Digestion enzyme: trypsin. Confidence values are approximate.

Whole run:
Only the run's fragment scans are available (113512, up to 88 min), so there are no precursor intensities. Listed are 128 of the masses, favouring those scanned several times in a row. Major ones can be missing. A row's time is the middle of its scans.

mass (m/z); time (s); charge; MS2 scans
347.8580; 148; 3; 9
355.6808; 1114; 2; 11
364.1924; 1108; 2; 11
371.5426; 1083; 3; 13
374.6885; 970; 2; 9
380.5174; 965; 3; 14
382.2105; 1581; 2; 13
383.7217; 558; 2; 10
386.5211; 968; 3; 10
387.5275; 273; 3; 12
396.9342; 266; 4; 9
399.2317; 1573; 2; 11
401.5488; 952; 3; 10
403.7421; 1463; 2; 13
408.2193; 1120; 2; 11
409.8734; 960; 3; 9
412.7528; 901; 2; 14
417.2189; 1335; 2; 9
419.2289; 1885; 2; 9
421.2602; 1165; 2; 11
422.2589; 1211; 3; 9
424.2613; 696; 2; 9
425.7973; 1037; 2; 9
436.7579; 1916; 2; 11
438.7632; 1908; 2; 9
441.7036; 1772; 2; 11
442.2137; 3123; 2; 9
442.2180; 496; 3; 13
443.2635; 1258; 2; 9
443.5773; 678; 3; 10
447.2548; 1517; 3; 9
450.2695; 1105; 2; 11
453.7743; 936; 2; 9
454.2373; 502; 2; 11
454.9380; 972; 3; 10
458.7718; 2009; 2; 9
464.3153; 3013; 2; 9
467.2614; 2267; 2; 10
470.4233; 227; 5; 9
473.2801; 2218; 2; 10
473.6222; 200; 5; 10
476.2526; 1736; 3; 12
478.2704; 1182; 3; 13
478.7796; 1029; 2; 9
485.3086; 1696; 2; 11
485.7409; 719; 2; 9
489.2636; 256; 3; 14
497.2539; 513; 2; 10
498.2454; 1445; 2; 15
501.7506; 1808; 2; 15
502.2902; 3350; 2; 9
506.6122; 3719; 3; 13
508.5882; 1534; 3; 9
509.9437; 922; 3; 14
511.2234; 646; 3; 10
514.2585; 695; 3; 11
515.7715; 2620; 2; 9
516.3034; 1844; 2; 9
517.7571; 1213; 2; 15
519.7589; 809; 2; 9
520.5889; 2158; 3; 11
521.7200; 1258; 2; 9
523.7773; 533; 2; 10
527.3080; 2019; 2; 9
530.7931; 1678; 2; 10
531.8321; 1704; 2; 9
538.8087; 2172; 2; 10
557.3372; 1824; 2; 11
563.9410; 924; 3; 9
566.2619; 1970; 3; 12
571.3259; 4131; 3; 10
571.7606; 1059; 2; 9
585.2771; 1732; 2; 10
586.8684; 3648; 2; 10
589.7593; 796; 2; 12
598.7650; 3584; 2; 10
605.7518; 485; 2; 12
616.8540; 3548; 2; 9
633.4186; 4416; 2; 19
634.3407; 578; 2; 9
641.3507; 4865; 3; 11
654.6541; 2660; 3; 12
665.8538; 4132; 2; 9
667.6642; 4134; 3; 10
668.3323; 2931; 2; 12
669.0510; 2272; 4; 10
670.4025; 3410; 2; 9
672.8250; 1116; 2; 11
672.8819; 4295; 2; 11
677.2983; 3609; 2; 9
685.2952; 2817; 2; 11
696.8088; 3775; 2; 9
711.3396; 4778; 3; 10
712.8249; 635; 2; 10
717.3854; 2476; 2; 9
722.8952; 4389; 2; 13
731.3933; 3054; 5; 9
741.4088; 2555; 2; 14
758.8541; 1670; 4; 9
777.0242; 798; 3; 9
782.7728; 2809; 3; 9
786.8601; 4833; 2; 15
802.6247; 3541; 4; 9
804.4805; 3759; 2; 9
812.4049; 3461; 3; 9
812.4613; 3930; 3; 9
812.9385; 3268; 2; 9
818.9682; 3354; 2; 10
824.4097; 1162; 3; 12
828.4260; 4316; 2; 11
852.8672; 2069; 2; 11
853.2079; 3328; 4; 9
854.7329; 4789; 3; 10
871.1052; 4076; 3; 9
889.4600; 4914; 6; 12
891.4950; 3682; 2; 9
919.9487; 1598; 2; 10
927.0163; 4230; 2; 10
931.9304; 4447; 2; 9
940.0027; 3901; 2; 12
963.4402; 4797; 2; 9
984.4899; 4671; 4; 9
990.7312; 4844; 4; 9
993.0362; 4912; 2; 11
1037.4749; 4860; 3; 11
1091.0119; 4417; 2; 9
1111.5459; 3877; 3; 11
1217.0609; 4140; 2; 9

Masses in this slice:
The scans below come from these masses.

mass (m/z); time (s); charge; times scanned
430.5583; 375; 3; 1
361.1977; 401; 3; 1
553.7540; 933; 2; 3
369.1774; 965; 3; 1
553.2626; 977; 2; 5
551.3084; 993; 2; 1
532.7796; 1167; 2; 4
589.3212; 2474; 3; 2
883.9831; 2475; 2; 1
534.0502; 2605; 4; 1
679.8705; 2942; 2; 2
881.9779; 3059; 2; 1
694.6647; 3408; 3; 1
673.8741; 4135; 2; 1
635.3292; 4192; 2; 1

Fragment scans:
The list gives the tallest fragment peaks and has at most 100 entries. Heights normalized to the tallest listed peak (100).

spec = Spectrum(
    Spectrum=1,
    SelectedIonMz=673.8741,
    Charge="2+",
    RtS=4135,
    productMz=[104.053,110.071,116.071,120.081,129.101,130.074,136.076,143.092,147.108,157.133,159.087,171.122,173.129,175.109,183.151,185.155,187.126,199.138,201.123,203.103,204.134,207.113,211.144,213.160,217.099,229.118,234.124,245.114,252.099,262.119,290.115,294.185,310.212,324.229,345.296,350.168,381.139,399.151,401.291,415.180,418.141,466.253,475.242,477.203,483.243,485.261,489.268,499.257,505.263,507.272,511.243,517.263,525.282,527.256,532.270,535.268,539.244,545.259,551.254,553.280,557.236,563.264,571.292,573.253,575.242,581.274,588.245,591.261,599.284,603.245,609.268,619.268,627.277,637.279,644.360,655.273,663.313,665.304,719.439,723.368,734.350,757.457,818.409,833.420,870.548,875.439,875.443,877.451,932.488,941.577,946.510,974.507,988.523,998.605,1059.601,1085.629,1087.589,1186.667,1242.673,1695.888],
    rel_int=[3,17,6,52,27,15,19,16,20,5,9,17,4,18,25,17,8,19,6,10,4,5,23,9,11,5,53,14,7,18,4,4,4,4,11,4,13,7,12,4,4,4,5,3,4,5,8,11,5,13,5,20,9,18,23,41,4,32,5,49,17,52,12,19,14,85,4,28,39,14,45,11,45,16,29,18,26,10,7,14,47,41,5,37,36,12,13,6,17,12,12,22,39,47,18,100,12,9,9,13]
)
Ranking:
1. NFSGALIQDLLR | 99%
Identified fragments:
mz,ion
401.291,y3
644.360,y5
757.457,y6
870.548,y7
941.577,y8
998.605,y9
1085.629,y10
262.119,b2
477.203,b5
234.124,a2
120.081,Imm-F

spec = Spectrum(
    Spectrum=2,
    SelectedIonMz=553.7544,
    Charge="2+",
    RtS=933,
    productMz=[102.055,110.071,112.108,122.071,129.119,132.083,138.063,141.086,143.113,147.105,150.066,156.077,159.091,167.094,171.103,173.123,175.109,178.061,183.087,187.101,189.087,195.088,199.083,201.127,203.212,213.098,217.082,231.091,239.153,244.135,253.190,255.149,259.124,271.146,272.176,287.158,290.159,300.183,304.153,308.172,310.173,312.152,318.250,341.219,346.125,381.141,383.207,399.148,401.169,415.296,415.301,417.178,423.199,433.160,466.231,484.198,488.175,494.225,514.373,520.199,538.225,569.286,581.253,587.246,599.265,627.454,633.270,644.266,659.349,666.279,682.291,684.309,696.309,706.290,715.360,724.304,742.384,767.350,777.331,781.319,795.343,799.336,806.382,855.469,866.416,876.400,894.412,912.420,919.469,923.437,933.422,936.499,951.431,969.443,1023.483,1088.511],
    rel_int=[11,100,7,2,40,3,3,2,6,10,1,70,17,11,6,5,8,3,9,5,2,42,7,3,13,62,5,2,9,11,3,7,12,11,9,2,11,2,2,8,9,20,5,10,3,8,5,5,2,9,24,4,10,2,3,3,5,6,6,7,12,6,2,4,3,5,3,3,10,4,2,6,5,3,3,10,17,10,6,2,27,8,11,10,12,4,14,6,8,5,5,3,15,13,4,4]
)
Ranking:
1. HGLN[Deamidated]DWAVGH | 99%
Identified fragments:
mz,ion
156.077,y1
213.098,y2
383.207,y4
569.286,y5
684.309,y6
799.336,y7
912.420,y8
969.443,y9
195.088,b2
308.172,b3
423.199,b4
538.225,b5
724.304,b6
795.343,b7
894.412,b8
951.431,b9
781.319,y7-H2O
290.159,b3-H2O
706.290,b6-H2O
777.331,b7-H2O
876.400,b8-H2O
933.422,b9-H2O
167.094,a2
696.309,a6
767.350,a7
866.416,a8
923.437,a9
401.169,GLN[Deamidated]D internal
488.175,N[Deamidated]DWA internal
110.071,Imm-H
159.091,Imm-W

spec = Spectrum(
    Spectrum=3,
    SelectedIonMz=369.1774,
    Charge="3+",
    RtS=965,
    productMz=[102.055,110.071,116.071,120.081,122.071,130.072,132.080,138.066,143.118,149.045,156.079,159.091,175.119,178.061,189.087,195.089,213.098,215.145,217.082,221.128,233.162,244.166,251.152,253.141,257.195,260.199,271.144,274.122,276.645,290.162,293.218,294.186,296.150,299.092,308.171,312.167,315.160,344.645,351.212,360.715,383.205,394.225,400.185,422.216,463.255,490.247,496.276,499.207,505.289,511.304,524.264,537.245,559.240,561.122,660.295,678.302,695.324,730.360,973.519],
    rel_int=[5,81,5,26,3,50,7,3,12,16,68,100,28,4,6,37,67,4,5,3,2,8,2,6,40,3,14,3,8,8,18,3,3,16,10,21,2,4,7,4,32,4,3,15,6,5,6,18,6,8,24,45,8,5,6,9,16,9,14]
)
Against scan 2, the neutral mass is about 0.98 Da lighter. Shared peaks include scan 2's b2, b3, y1, y2 and y4. Moved by the same mass: that scan's b4 to 422.216, b5 to 537.245.
Ranking:
1. HGLNDWAVGH | 99%
Identified fragments:
mz,ion
156.079,y1
213.098,y2
312.167,y3
383.205,y4
195.089,b2
308.171,b3
422.216,b4
537.245,b5
138.066,y1-H2O
290.162,b3-H2O
400.185,GLND internal
110.071,Imm-H
159.091,Imm-W

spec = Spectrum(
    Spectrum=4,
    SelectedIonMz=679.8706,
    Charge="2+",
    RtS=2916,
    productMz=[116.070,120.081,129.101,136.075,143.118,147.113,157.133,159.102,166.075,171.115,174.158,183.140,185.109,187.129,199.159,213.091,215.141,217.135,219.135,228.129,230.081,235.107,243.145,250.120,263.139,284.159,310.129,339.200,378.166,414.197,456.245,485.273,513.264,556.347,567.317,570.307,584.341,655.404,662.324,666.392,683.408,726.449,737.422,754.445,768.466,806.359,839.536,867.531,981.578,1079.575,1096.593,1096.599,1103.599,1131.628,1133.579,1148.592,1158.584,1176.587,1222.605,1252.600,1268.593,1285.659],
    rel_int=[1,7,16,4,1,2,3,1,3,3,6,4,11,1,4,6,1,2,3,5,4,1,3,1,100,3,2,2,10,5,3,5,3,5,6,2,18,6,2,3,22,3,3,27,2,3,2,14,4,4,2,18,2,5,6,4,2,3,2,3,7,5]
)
Ranking:
1. KNIEVVAINDPF | 99%
Identified fragments:
mz,ion
263.139,y2
378.166,y3
243.145,b2
485.273,b4
584.341,b5
683.408,b6
754.445,b7
867.531,b8
981.578,b9
1096.599,b10
339.200,b3-NH3
567.317,b5-NH3
737.422,b7-NH3
1079.575,b10-NH3
556.347,a5
726.449,a7
839.536,a8
143.118,VA-CO internal
171.115,VA internal
414.197,AIND internal
456.245,NIEV internal
120.081,Imm-F

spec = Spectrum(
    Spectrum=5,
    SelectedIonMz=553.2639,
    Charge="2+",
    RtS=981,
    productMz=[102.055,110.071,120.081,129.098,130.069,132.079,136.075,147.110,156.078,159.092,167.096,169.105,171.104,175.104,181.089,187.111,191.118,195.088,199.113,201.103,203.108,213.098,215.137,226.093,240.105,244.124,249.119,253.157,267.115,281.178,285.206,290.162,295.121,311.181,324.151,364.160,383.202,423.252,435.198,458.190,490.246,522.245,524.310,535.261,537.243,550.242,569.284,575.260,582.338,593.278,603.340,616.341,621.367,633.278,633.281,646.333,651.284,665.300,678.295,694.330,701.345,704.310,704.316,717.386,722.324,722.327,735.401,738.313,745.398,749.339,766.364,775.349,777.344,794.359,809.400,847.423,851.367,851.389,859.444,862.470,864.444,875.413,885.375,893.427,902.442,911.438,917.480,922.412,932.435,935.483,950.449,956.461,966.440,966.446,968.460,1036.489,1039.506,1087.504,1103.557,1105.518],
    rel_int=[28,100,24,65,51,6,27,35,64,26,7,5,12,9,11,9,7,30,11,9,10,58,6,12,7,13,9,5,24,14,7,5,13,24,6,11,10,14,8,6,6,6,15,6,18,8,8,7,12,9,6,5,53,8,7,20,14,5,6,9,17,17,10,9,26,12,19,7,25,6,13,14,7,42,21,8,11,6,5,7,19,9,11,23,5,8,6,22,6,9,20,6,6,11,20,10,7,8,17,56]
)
Same neutral mass as scan 3, in a different charge state and at about the same time. Recurring here: that scan's b2, b5, y1, y2 and y4.
Ranking:
1. HGLNDWAVGH | 99%
Identified fragments:
mz,ion
156.078,y1
213.098,y2
383.202,y4
569.284,y5
911.438,y8
968.460,y9
195.088,b2
537.243,b5
794.359,b7
893.427,b8
950.449,b9
290.162,b3-H2O
875.413,b8-H2O
932.435,b9-H2O
167.096,a2
766.364,a7
1105.518,precursor
110.071,Imm-H
159.092,Imm-W
Further peaks fit a co-eluting peptide: APEHWTAENPTLYK (3+), giving b4 435.198, y4 524.310, b6 722.327, y6 735.401, y7 864.444, b8 922.412, y8 935.483

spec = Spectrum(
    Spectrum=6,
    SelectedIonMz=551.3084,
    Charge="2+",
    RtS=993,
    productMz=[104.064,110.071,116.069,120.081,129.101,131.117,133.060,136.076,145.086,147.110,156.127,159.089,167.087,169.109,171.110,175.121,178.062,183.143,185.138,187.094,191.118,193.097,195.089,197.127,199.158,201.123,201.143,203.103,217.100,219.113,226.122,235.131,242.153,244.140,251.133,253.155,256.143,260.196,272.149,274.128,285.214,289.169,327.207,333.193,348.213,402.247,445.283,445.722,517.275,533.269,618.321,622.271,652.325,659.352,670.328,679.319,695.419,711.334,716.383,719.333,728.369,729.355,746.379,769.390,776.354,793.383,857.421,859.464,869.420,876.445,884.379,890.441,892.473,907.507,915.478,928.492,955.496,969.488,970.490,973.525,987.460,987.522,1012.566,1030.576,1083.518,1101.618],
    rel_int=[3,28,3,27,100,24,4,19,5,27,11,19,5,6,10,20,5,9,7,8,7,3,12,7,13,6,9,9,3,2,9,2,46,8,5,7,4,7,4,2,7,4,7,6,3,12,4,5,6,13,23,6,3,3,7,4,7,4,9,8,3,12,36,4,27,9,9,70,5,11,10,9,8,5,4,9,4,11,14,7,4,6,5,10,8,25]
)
Ranking:
1. LQIQTDINR picked at isotope +1 | 99%
Identified fragments:
mz,ion
175.121,y1
402.247,y3
517.275,y4
618.321,y5
746.379,y6
859.464,y7
987.522,y8
242.153,b2
728.369,y6-H2O
729.355,y6-NH3
970.490,y8-NH3

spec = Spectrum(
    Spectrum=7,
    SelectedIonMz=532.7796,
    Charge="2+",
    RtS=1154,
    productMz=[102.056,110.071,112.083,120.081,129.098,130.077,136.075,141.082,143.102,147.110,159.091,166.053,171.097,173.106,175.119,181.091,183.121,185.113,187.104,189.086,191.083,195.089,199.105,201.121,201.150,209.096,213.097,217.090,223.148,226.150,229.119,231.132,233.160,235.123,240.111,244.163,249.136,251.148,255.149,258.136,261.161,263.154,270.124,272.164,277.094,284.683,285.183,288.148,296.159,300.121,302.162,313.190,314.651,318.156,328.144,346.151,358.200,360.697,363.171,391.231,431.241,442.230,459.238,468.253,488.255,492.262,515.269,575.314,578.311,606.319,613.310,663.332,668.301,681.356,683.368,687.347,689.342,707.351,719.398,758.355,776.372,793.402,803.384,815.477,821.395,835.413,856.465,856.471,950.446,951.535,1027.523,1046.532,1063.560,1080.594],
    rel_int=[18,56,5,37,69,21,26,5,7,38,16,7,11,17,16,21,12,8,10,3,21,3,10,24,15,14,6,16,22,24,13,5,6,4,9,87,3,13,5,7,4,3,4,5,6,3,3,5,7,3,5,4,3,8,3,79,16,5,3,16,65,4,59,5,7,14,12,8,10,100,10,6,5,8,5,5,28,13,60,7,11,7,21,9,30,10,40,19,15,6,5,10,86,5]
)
Ranking:
1. [Gln->pyro-Glu]-QPHIFTNPK | 99%
Identified fragments:
mz,ion
244.163,y2
606.319,y5
719.398,y6
856.465,y7
209.096,b2
346.151,b3
459.238,b4
707.351,b6
821.395,b7
442.230,y4-NH3
468.253,y8-H2O^2
191.083,b2-H2O
328.144,b3-H2O
689.342,b6-H2O
803.384,b7-H2O
318.156,a3
431.241,a4
793.402,a7
251.148,HI internal
261.161,IF internal
110.071,Imm-H
120.081,Imm-F

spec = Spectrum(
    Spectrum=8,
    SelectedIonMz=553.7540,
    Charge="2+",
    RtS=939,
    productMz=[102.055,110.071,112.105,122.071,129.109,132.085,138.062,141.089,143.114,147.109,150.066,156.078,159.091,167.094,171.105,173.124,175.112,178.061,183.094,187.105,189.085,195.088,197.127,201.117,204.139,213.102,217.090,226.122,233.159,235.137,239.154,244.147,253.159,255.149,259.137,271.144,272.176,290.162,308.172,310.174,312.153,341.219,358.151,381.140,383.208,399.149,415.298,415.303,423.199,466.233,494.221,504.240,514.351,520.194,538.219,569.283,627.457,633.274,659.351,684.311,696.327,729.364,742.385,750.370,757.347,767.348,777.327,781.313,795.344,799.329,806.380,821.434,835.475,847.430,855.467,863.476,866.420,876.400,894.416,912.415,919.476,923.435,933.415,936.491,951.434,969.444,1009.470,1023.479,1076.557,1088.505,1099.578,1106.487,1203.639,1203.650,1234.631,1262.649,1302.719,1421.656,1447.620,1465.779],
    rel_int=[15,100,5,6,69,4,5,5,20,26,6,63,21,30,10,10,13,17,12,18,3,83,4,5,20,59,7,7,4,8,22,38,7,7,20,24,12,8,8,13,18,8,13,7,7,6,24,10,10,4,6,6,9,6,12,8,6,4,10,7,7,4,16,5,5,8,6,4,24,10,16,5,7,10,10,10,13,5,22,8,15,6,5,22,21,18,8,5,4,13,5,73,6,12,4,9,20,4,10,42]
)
The same precursor as scan 2 and at about the same time. Recurring here: that scan's y1, y2, y4, y5, y6, y7, y8 and y9.
Ranking:
1. HGLN[Deamidated]DWAVGH | 99%
Identified fragments:
mz,ion
156.078,y1
213.102,y2
383.208,y4
569.283,y5
684.311,y6
799.329,y7
912.415,y8
969.444,y9
195.088,b2
308.172,b3
423.199,b4
795.344,b7
894.416,b8
951.434,b9
290.162,b3-H2O
777.327,b7-H2O
876.400,b8-H2O
933.415,b9-H2O
167.094,a2
767.348,a7
866.420,a8
923.435,a9
110.071,Imm-H
159.091,Imm-W

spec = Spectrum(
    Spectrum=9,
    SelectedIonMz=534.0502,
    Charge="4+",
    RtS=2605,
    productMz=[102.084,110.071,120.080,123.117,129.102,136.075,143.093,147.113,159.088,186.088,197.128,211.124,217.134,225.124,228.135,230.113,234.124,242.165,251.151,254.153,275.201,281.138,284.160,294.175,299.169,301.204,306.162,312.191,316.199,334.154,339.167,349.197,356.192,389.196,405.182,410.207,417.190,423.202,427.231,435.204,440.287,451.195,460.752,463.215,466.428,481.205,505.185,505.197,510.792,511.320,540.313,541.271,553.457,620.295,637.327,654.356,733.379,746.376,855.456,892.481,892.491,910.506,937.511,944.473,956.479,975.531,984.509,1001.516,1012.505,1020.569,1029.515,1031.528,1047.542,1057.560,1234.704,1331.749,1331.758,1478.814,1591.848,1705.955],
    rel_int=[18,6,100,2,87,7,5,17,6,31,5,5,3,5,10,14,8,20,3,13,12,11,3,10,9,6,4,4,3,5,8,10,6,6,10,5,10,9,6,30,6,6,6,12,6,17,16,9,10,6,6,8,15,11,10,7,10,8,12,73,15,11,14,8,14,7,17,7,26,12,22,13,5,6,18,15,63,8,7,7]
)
Ranking:
1. ANIQLNFPTLKPYDEIKK picked at isotope +1 | 99%
Identified fragments:
mz,ion
147.113,y1
892.481,y7
1020.569,y8
510.792,y8^2
1234.704,y10
1331.758,y11
1478.814,y12
1705.955,y14
186.088,b2
299.169,b3
427.231,b4
540.313,b5
654.356,b6
129.102,y1-H2O
410.207,b4-NH3
637.327,b6-NH3
312.191,PTL internal
356.192,NIQ internal
440.287,PTLK internal
746.376,PYDEIK internal
120.080,Imm-F
136.075,Imm-Y

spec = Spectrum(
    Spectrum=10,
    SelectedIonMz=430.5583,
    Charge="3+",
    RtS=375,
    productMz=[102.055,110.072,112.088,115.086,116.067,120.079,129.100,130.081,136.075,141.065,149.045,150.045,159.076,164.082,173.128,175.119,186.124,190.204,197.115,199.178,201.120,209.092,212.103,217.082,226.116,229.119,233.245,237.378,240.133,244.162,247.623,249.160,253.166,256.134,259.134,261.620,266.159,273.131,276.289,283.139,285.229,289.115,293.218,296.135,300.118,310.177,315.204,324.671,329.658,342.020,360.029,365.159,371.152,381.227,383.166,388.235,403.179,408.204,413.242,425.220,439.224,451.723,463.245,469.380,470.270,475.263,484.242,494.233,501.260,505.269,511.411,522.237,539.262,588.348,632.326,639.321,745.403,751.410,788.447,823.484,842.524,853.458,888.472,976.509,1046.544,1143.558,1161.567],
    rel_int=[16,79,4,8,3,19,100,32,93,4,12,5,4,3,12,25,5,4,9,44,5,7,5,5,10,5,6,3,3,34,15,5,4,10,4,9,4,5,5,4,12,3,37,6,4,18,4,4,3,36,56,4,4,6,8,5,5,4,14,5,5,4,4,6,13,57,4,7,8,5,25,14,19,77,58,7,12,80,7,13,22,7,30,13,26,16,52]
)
Ranking:
1. KDGTHYLSNVR | 99%
Identified fragments:
mz,ion
175.119,y1
388.235,y3
475.263,y4
588.348,y5
751.410,y6
888.472,y7
1046.544,y9
1161.567,y10
539.262,b5
408.204,b7^2
451.723,b8^2
1143.558,y10-H2O
226.116,b2-H2O
283.139,b3-H2O
522.237,b5-NH3
261.620,b5-NH3^2
141.065,GT-H2O internal
159.076,GT internal
296.135,GTH internal
110.072,Imm-H
112.088,Imm-R-NH3
136.075,Imm-Y

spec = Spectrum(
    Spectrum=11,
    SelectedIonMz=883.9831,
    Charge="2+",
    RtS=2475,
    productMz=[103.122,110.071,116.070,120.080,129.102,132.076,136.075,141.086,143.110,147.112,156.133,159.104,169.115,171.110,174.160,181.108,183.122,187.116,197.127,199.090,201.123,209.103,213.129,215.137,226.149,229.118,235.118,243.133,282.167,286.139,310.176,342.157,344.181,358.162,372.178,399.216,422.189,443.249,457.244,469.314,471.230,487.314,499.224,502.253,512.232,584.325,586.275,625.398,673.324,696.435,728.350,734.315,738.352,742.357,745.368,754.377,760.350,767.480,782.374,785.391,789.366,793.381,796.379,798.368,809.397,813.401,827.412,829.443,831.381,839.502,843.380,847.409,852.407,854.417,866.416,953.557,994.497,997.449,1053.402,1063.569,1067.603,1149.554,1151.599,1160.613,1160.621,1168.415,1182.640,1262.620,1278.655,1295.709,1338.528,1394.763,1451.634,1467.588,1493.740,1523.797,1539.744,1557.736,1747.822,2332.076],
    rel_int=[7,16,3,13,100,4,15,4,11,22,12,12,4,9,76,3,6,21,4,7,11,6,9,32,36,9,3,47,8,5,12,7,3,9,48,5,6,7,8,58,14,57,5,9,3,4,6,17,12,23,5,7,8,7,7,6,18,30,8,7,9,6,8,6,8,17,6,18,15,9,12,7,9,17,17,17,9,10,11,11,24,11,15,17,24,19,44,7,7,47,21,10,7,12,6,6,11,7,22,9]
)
Ranking:
1. LEEVLDNWAAGVPKPK picked at isotope +1 | 99%
Identified fragments:
mz,ion
147.112,y1
469.314,y4
625.398,y6
696.435,y7
767.480,y8
953.557,y9
1067.603,y10
1182.640,y11
1295.709,y12
1394.763,y13
1523.797,y14
243.133,b2
372.178,b3
584.325,b5
813.401,b7
129.102,y1-H2O
796.379,b7-NH3
215.137,a2
344.181,a3
358.162,EEV internal

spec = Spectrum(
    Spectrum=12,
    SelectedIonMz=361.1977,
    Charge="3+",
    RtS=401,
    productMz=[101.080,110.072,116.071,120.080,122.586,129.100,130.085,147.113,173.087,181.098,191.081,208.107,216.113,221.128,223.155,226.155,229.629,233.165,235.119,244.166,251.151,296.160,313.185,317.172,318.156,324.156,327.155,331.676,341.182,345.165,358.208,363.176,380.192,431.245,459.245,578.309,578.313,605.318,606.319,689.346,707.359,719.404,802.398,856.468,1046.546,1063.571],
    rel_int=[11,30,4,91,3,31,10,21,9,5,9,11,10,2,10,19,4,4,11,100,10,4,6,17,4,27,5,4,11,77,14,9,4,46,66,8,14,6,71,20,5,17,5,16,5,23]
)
Against scan 7, this peptide measures about 17.03 Da heavier. Recurring here: that scan's y2, y5, y6 and y7. Moved by the same mass: scan 7's b3 to 363.176.
Ranking:
1. QPHIFTNPK | 99%
Identified fragments:
mz,ion
147.113,y1
244.166,y2
122.586,y2^2
358.208,y3
606.319,y5
719.404,y6
856.468,y7
363.176,b3
130.085,y1-NH3
226.155,y2-H2O
341.182,y3-NH3
221.128,y4-H2O^2
208.107,b2-H2O
345.165,b3-H2O
173.087,b3-H2O^2
229.629,b4-H2O^2
605.318,b5-H2O
223.155,HI-CO internal
235.119,PH internal
251.151,HI internal
110.072,Imm-H
120.080,Imm-F

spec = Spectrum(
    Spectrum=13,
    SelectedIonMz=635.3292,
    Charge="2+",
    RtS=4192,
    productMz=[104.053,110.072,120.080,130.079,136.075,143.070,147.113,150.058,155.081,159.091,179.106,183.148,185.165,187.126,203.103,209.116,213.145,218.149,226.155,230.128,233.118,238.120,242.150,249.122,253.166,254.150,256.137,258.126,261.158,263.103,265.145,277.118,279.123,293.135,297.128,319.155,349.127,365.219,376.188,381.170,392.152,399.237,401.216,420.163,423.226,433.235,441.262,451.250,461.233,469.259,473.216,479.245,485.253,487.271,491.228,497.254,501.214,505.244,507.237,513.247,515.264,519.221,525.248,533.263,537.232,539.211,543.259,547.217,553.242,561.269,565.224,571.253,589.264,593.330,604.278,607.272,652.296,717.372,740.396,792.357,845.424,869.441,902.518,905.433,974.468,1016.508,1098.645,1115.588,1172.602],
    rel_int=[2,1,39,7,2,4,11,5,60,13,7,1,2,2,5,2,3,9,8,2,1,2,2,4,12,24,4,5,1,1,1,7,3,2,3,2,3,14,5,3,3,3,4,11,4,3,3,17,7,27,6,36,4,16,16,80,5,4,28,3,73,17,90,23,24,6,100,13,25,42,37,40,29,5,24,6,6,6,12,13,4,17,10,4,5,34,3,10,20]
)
Ranking:
1. PGVFEFDIFAK | 99%
Identified fragments:
mz,ion
147.113,y1
218.149,y2
365.219,y3
593.330,y5
740.396,y6
869.441,y7
1016.508,y8
1115.588,y9
1172.602,y10
155.081,b2
254.150,b3
401.216,b4
792.357,b7
905.433,b8
226.155,a3
376.188,VFE internal
539.211,FEFD internal
120.080,Imm-F

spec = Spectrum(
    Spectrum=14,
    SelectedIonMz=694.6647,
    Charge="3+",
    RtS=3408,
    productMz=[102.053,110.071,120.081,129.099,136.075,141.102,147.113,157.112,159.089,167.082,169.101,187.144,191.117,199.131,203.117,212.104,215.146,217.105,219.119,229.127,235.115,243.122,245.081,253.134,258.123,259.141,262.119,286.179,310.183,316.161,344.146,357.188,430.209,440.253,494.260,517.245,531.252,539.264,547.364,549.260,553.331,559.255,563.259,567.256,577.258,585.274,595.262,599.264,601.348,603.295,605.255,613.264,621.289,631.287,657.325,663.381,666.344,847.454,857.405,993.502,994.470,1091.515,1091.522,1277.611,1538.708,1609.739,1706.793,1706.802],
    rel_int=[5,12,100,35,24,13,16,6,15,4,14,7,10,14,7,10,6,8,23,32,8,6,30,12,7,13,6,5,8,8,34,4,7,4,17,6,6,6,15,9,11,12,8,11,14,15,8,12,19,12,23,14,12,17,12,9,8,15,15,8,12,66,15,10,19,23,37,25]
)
Ranking:
1. LDFPAFNWPHAEYPSYK | 99%
Identified fragments:
mz,ion
147.113,y1
494.260,y4
657.325,y5
857.405,y7
994.470,y8
1091.515,y9
1277.611,y10
1538.708,y12
1609.739,y13
1706.793,y14
430.209,PAFN internal
110.071,Imm-H
120.081,Imm-F
136.075,Imm-Y
159.089,Imm-W

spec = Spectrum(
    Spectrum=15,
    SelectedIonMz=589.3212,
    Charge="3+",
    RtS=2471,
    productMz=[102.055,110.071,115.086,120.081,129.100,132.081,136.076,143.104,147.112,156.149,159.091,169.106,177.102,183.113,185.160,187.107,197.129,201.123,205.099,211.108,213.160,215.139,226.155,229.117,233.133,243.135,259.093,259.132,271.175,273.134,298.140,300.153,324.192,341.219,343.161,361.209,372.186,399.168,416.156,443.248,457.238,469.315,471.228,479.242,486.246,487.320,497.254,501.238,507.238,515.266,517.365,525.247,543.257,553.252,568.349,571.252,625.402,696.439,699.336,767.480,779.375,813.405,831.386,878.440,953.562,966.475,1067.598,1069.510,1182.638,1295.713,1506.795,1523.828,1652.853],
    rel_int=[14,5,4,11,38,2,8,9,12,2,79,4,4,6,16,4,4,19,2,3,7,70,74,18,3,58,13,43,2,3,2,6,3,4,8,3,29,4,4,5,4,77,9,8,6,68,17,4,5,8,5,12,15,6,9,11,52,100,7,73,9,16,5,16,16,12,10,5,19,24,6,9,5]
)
Ranking:
1. LEEVLDNWAAGVPKPK | 98%
Identified fragments:
mz,ion
147.112,y1
469.315,y4
625.402,y6
696.439,y7
767.480,y8
953.562,y9
1067.598,y10
1182.638,y11
1295.713,y12
1523.828,y14
1652.853,y15
243.135,b2
813.405,b7
226.155,y2-H2O
1506.795,y14-NH3
215.139,a2
197.129,VP internal
201.123,EV-CO internal
211.108,EV-H2O internal
213.160,VL internal
229.117,EV internal
259.093,EE internal
343.161,LDN internal
416.156,DNW internal
102.055,Imm-E
159.091,Imm-W

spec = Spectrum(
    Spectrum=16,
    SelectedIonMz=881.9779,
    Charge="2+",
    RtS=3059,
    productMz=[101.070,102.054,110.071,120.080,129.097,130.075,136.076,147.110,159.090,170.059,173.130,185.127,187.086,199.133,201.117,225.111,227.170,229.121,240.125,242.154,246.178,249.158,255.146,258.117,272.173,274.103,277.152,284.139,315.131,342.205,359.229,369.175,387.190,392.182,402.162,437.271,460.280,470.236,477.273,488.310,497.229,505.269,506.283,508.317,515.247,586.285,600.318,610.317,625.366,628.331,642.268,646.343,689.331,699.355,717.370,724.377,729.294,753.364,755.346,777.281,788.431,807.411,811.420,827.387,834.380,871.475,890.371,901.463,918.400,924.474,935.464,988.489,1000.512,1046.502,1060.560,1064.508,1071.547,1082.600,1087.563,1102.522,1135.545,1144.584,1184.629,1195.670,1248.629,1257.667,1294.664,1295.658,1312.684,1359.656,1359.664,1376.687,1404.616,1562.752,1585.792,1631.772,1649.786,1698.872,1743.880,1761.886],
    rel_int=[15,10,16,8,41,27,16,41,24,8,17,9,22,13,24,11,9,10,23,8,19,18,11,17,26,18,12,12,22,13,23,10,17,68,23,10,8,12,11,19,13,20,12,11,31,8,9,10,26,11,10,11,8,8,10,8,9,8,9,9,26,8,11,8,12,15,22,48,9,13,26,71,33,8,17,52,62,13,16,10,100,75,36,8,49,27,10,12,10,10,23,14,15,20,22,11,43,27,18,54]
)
Ranking:
1. LYDLLGVSPSAGEAEIK picked at isotope +1 | 90%
Identified fragments:
mz,ion
147.110,y1
460.280,y4
646.343,y6
717.370,y7
901.463,y9
988.489,y10
1087.563,y11
1144.584,y12
1257.667,y13
277.152,b2
392.182,b3
505.269,b4
628.331,y6-H2O
699.355,y7-H2O
249.158,a2
477.273,a4
342.205,DLL internal
102.054,Imm-E
136.076,Imm-Y

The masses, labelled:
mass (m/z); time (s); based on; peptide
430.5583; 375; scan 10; KDGTHYLSNVR
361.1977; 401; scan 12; QPHIFTNPK
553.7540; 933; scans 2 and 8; HGLN[Deamidated]DWAVGH
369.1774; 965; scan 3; HGLNDWAVGH
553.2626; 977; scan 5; HGLNDWAVGH
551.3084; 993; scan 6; LQIQTDINR picked at isotope +1
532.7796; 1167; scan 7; [Gln->pyro-Glu]-QPHIFTNPK
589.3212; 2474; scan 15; LEEVLDNWAAGVPKPK
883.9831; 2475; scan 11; LEEVLDNWAAGVPKPK picked at isotope +1
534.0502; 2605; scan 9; ANIQLNFPTLKPYDEIKK picked at isotope +1
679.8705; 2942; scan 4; KNIEVVAINDPF
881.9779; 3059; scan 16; LYDLLGVSPSAGEAEIK picked at isotope +1
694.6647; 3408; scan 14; LDFPAFNWPHAEYPSYK
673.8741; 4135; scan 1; NFSGALIQDLLR
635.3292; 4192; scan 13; PGVFEFDIFAK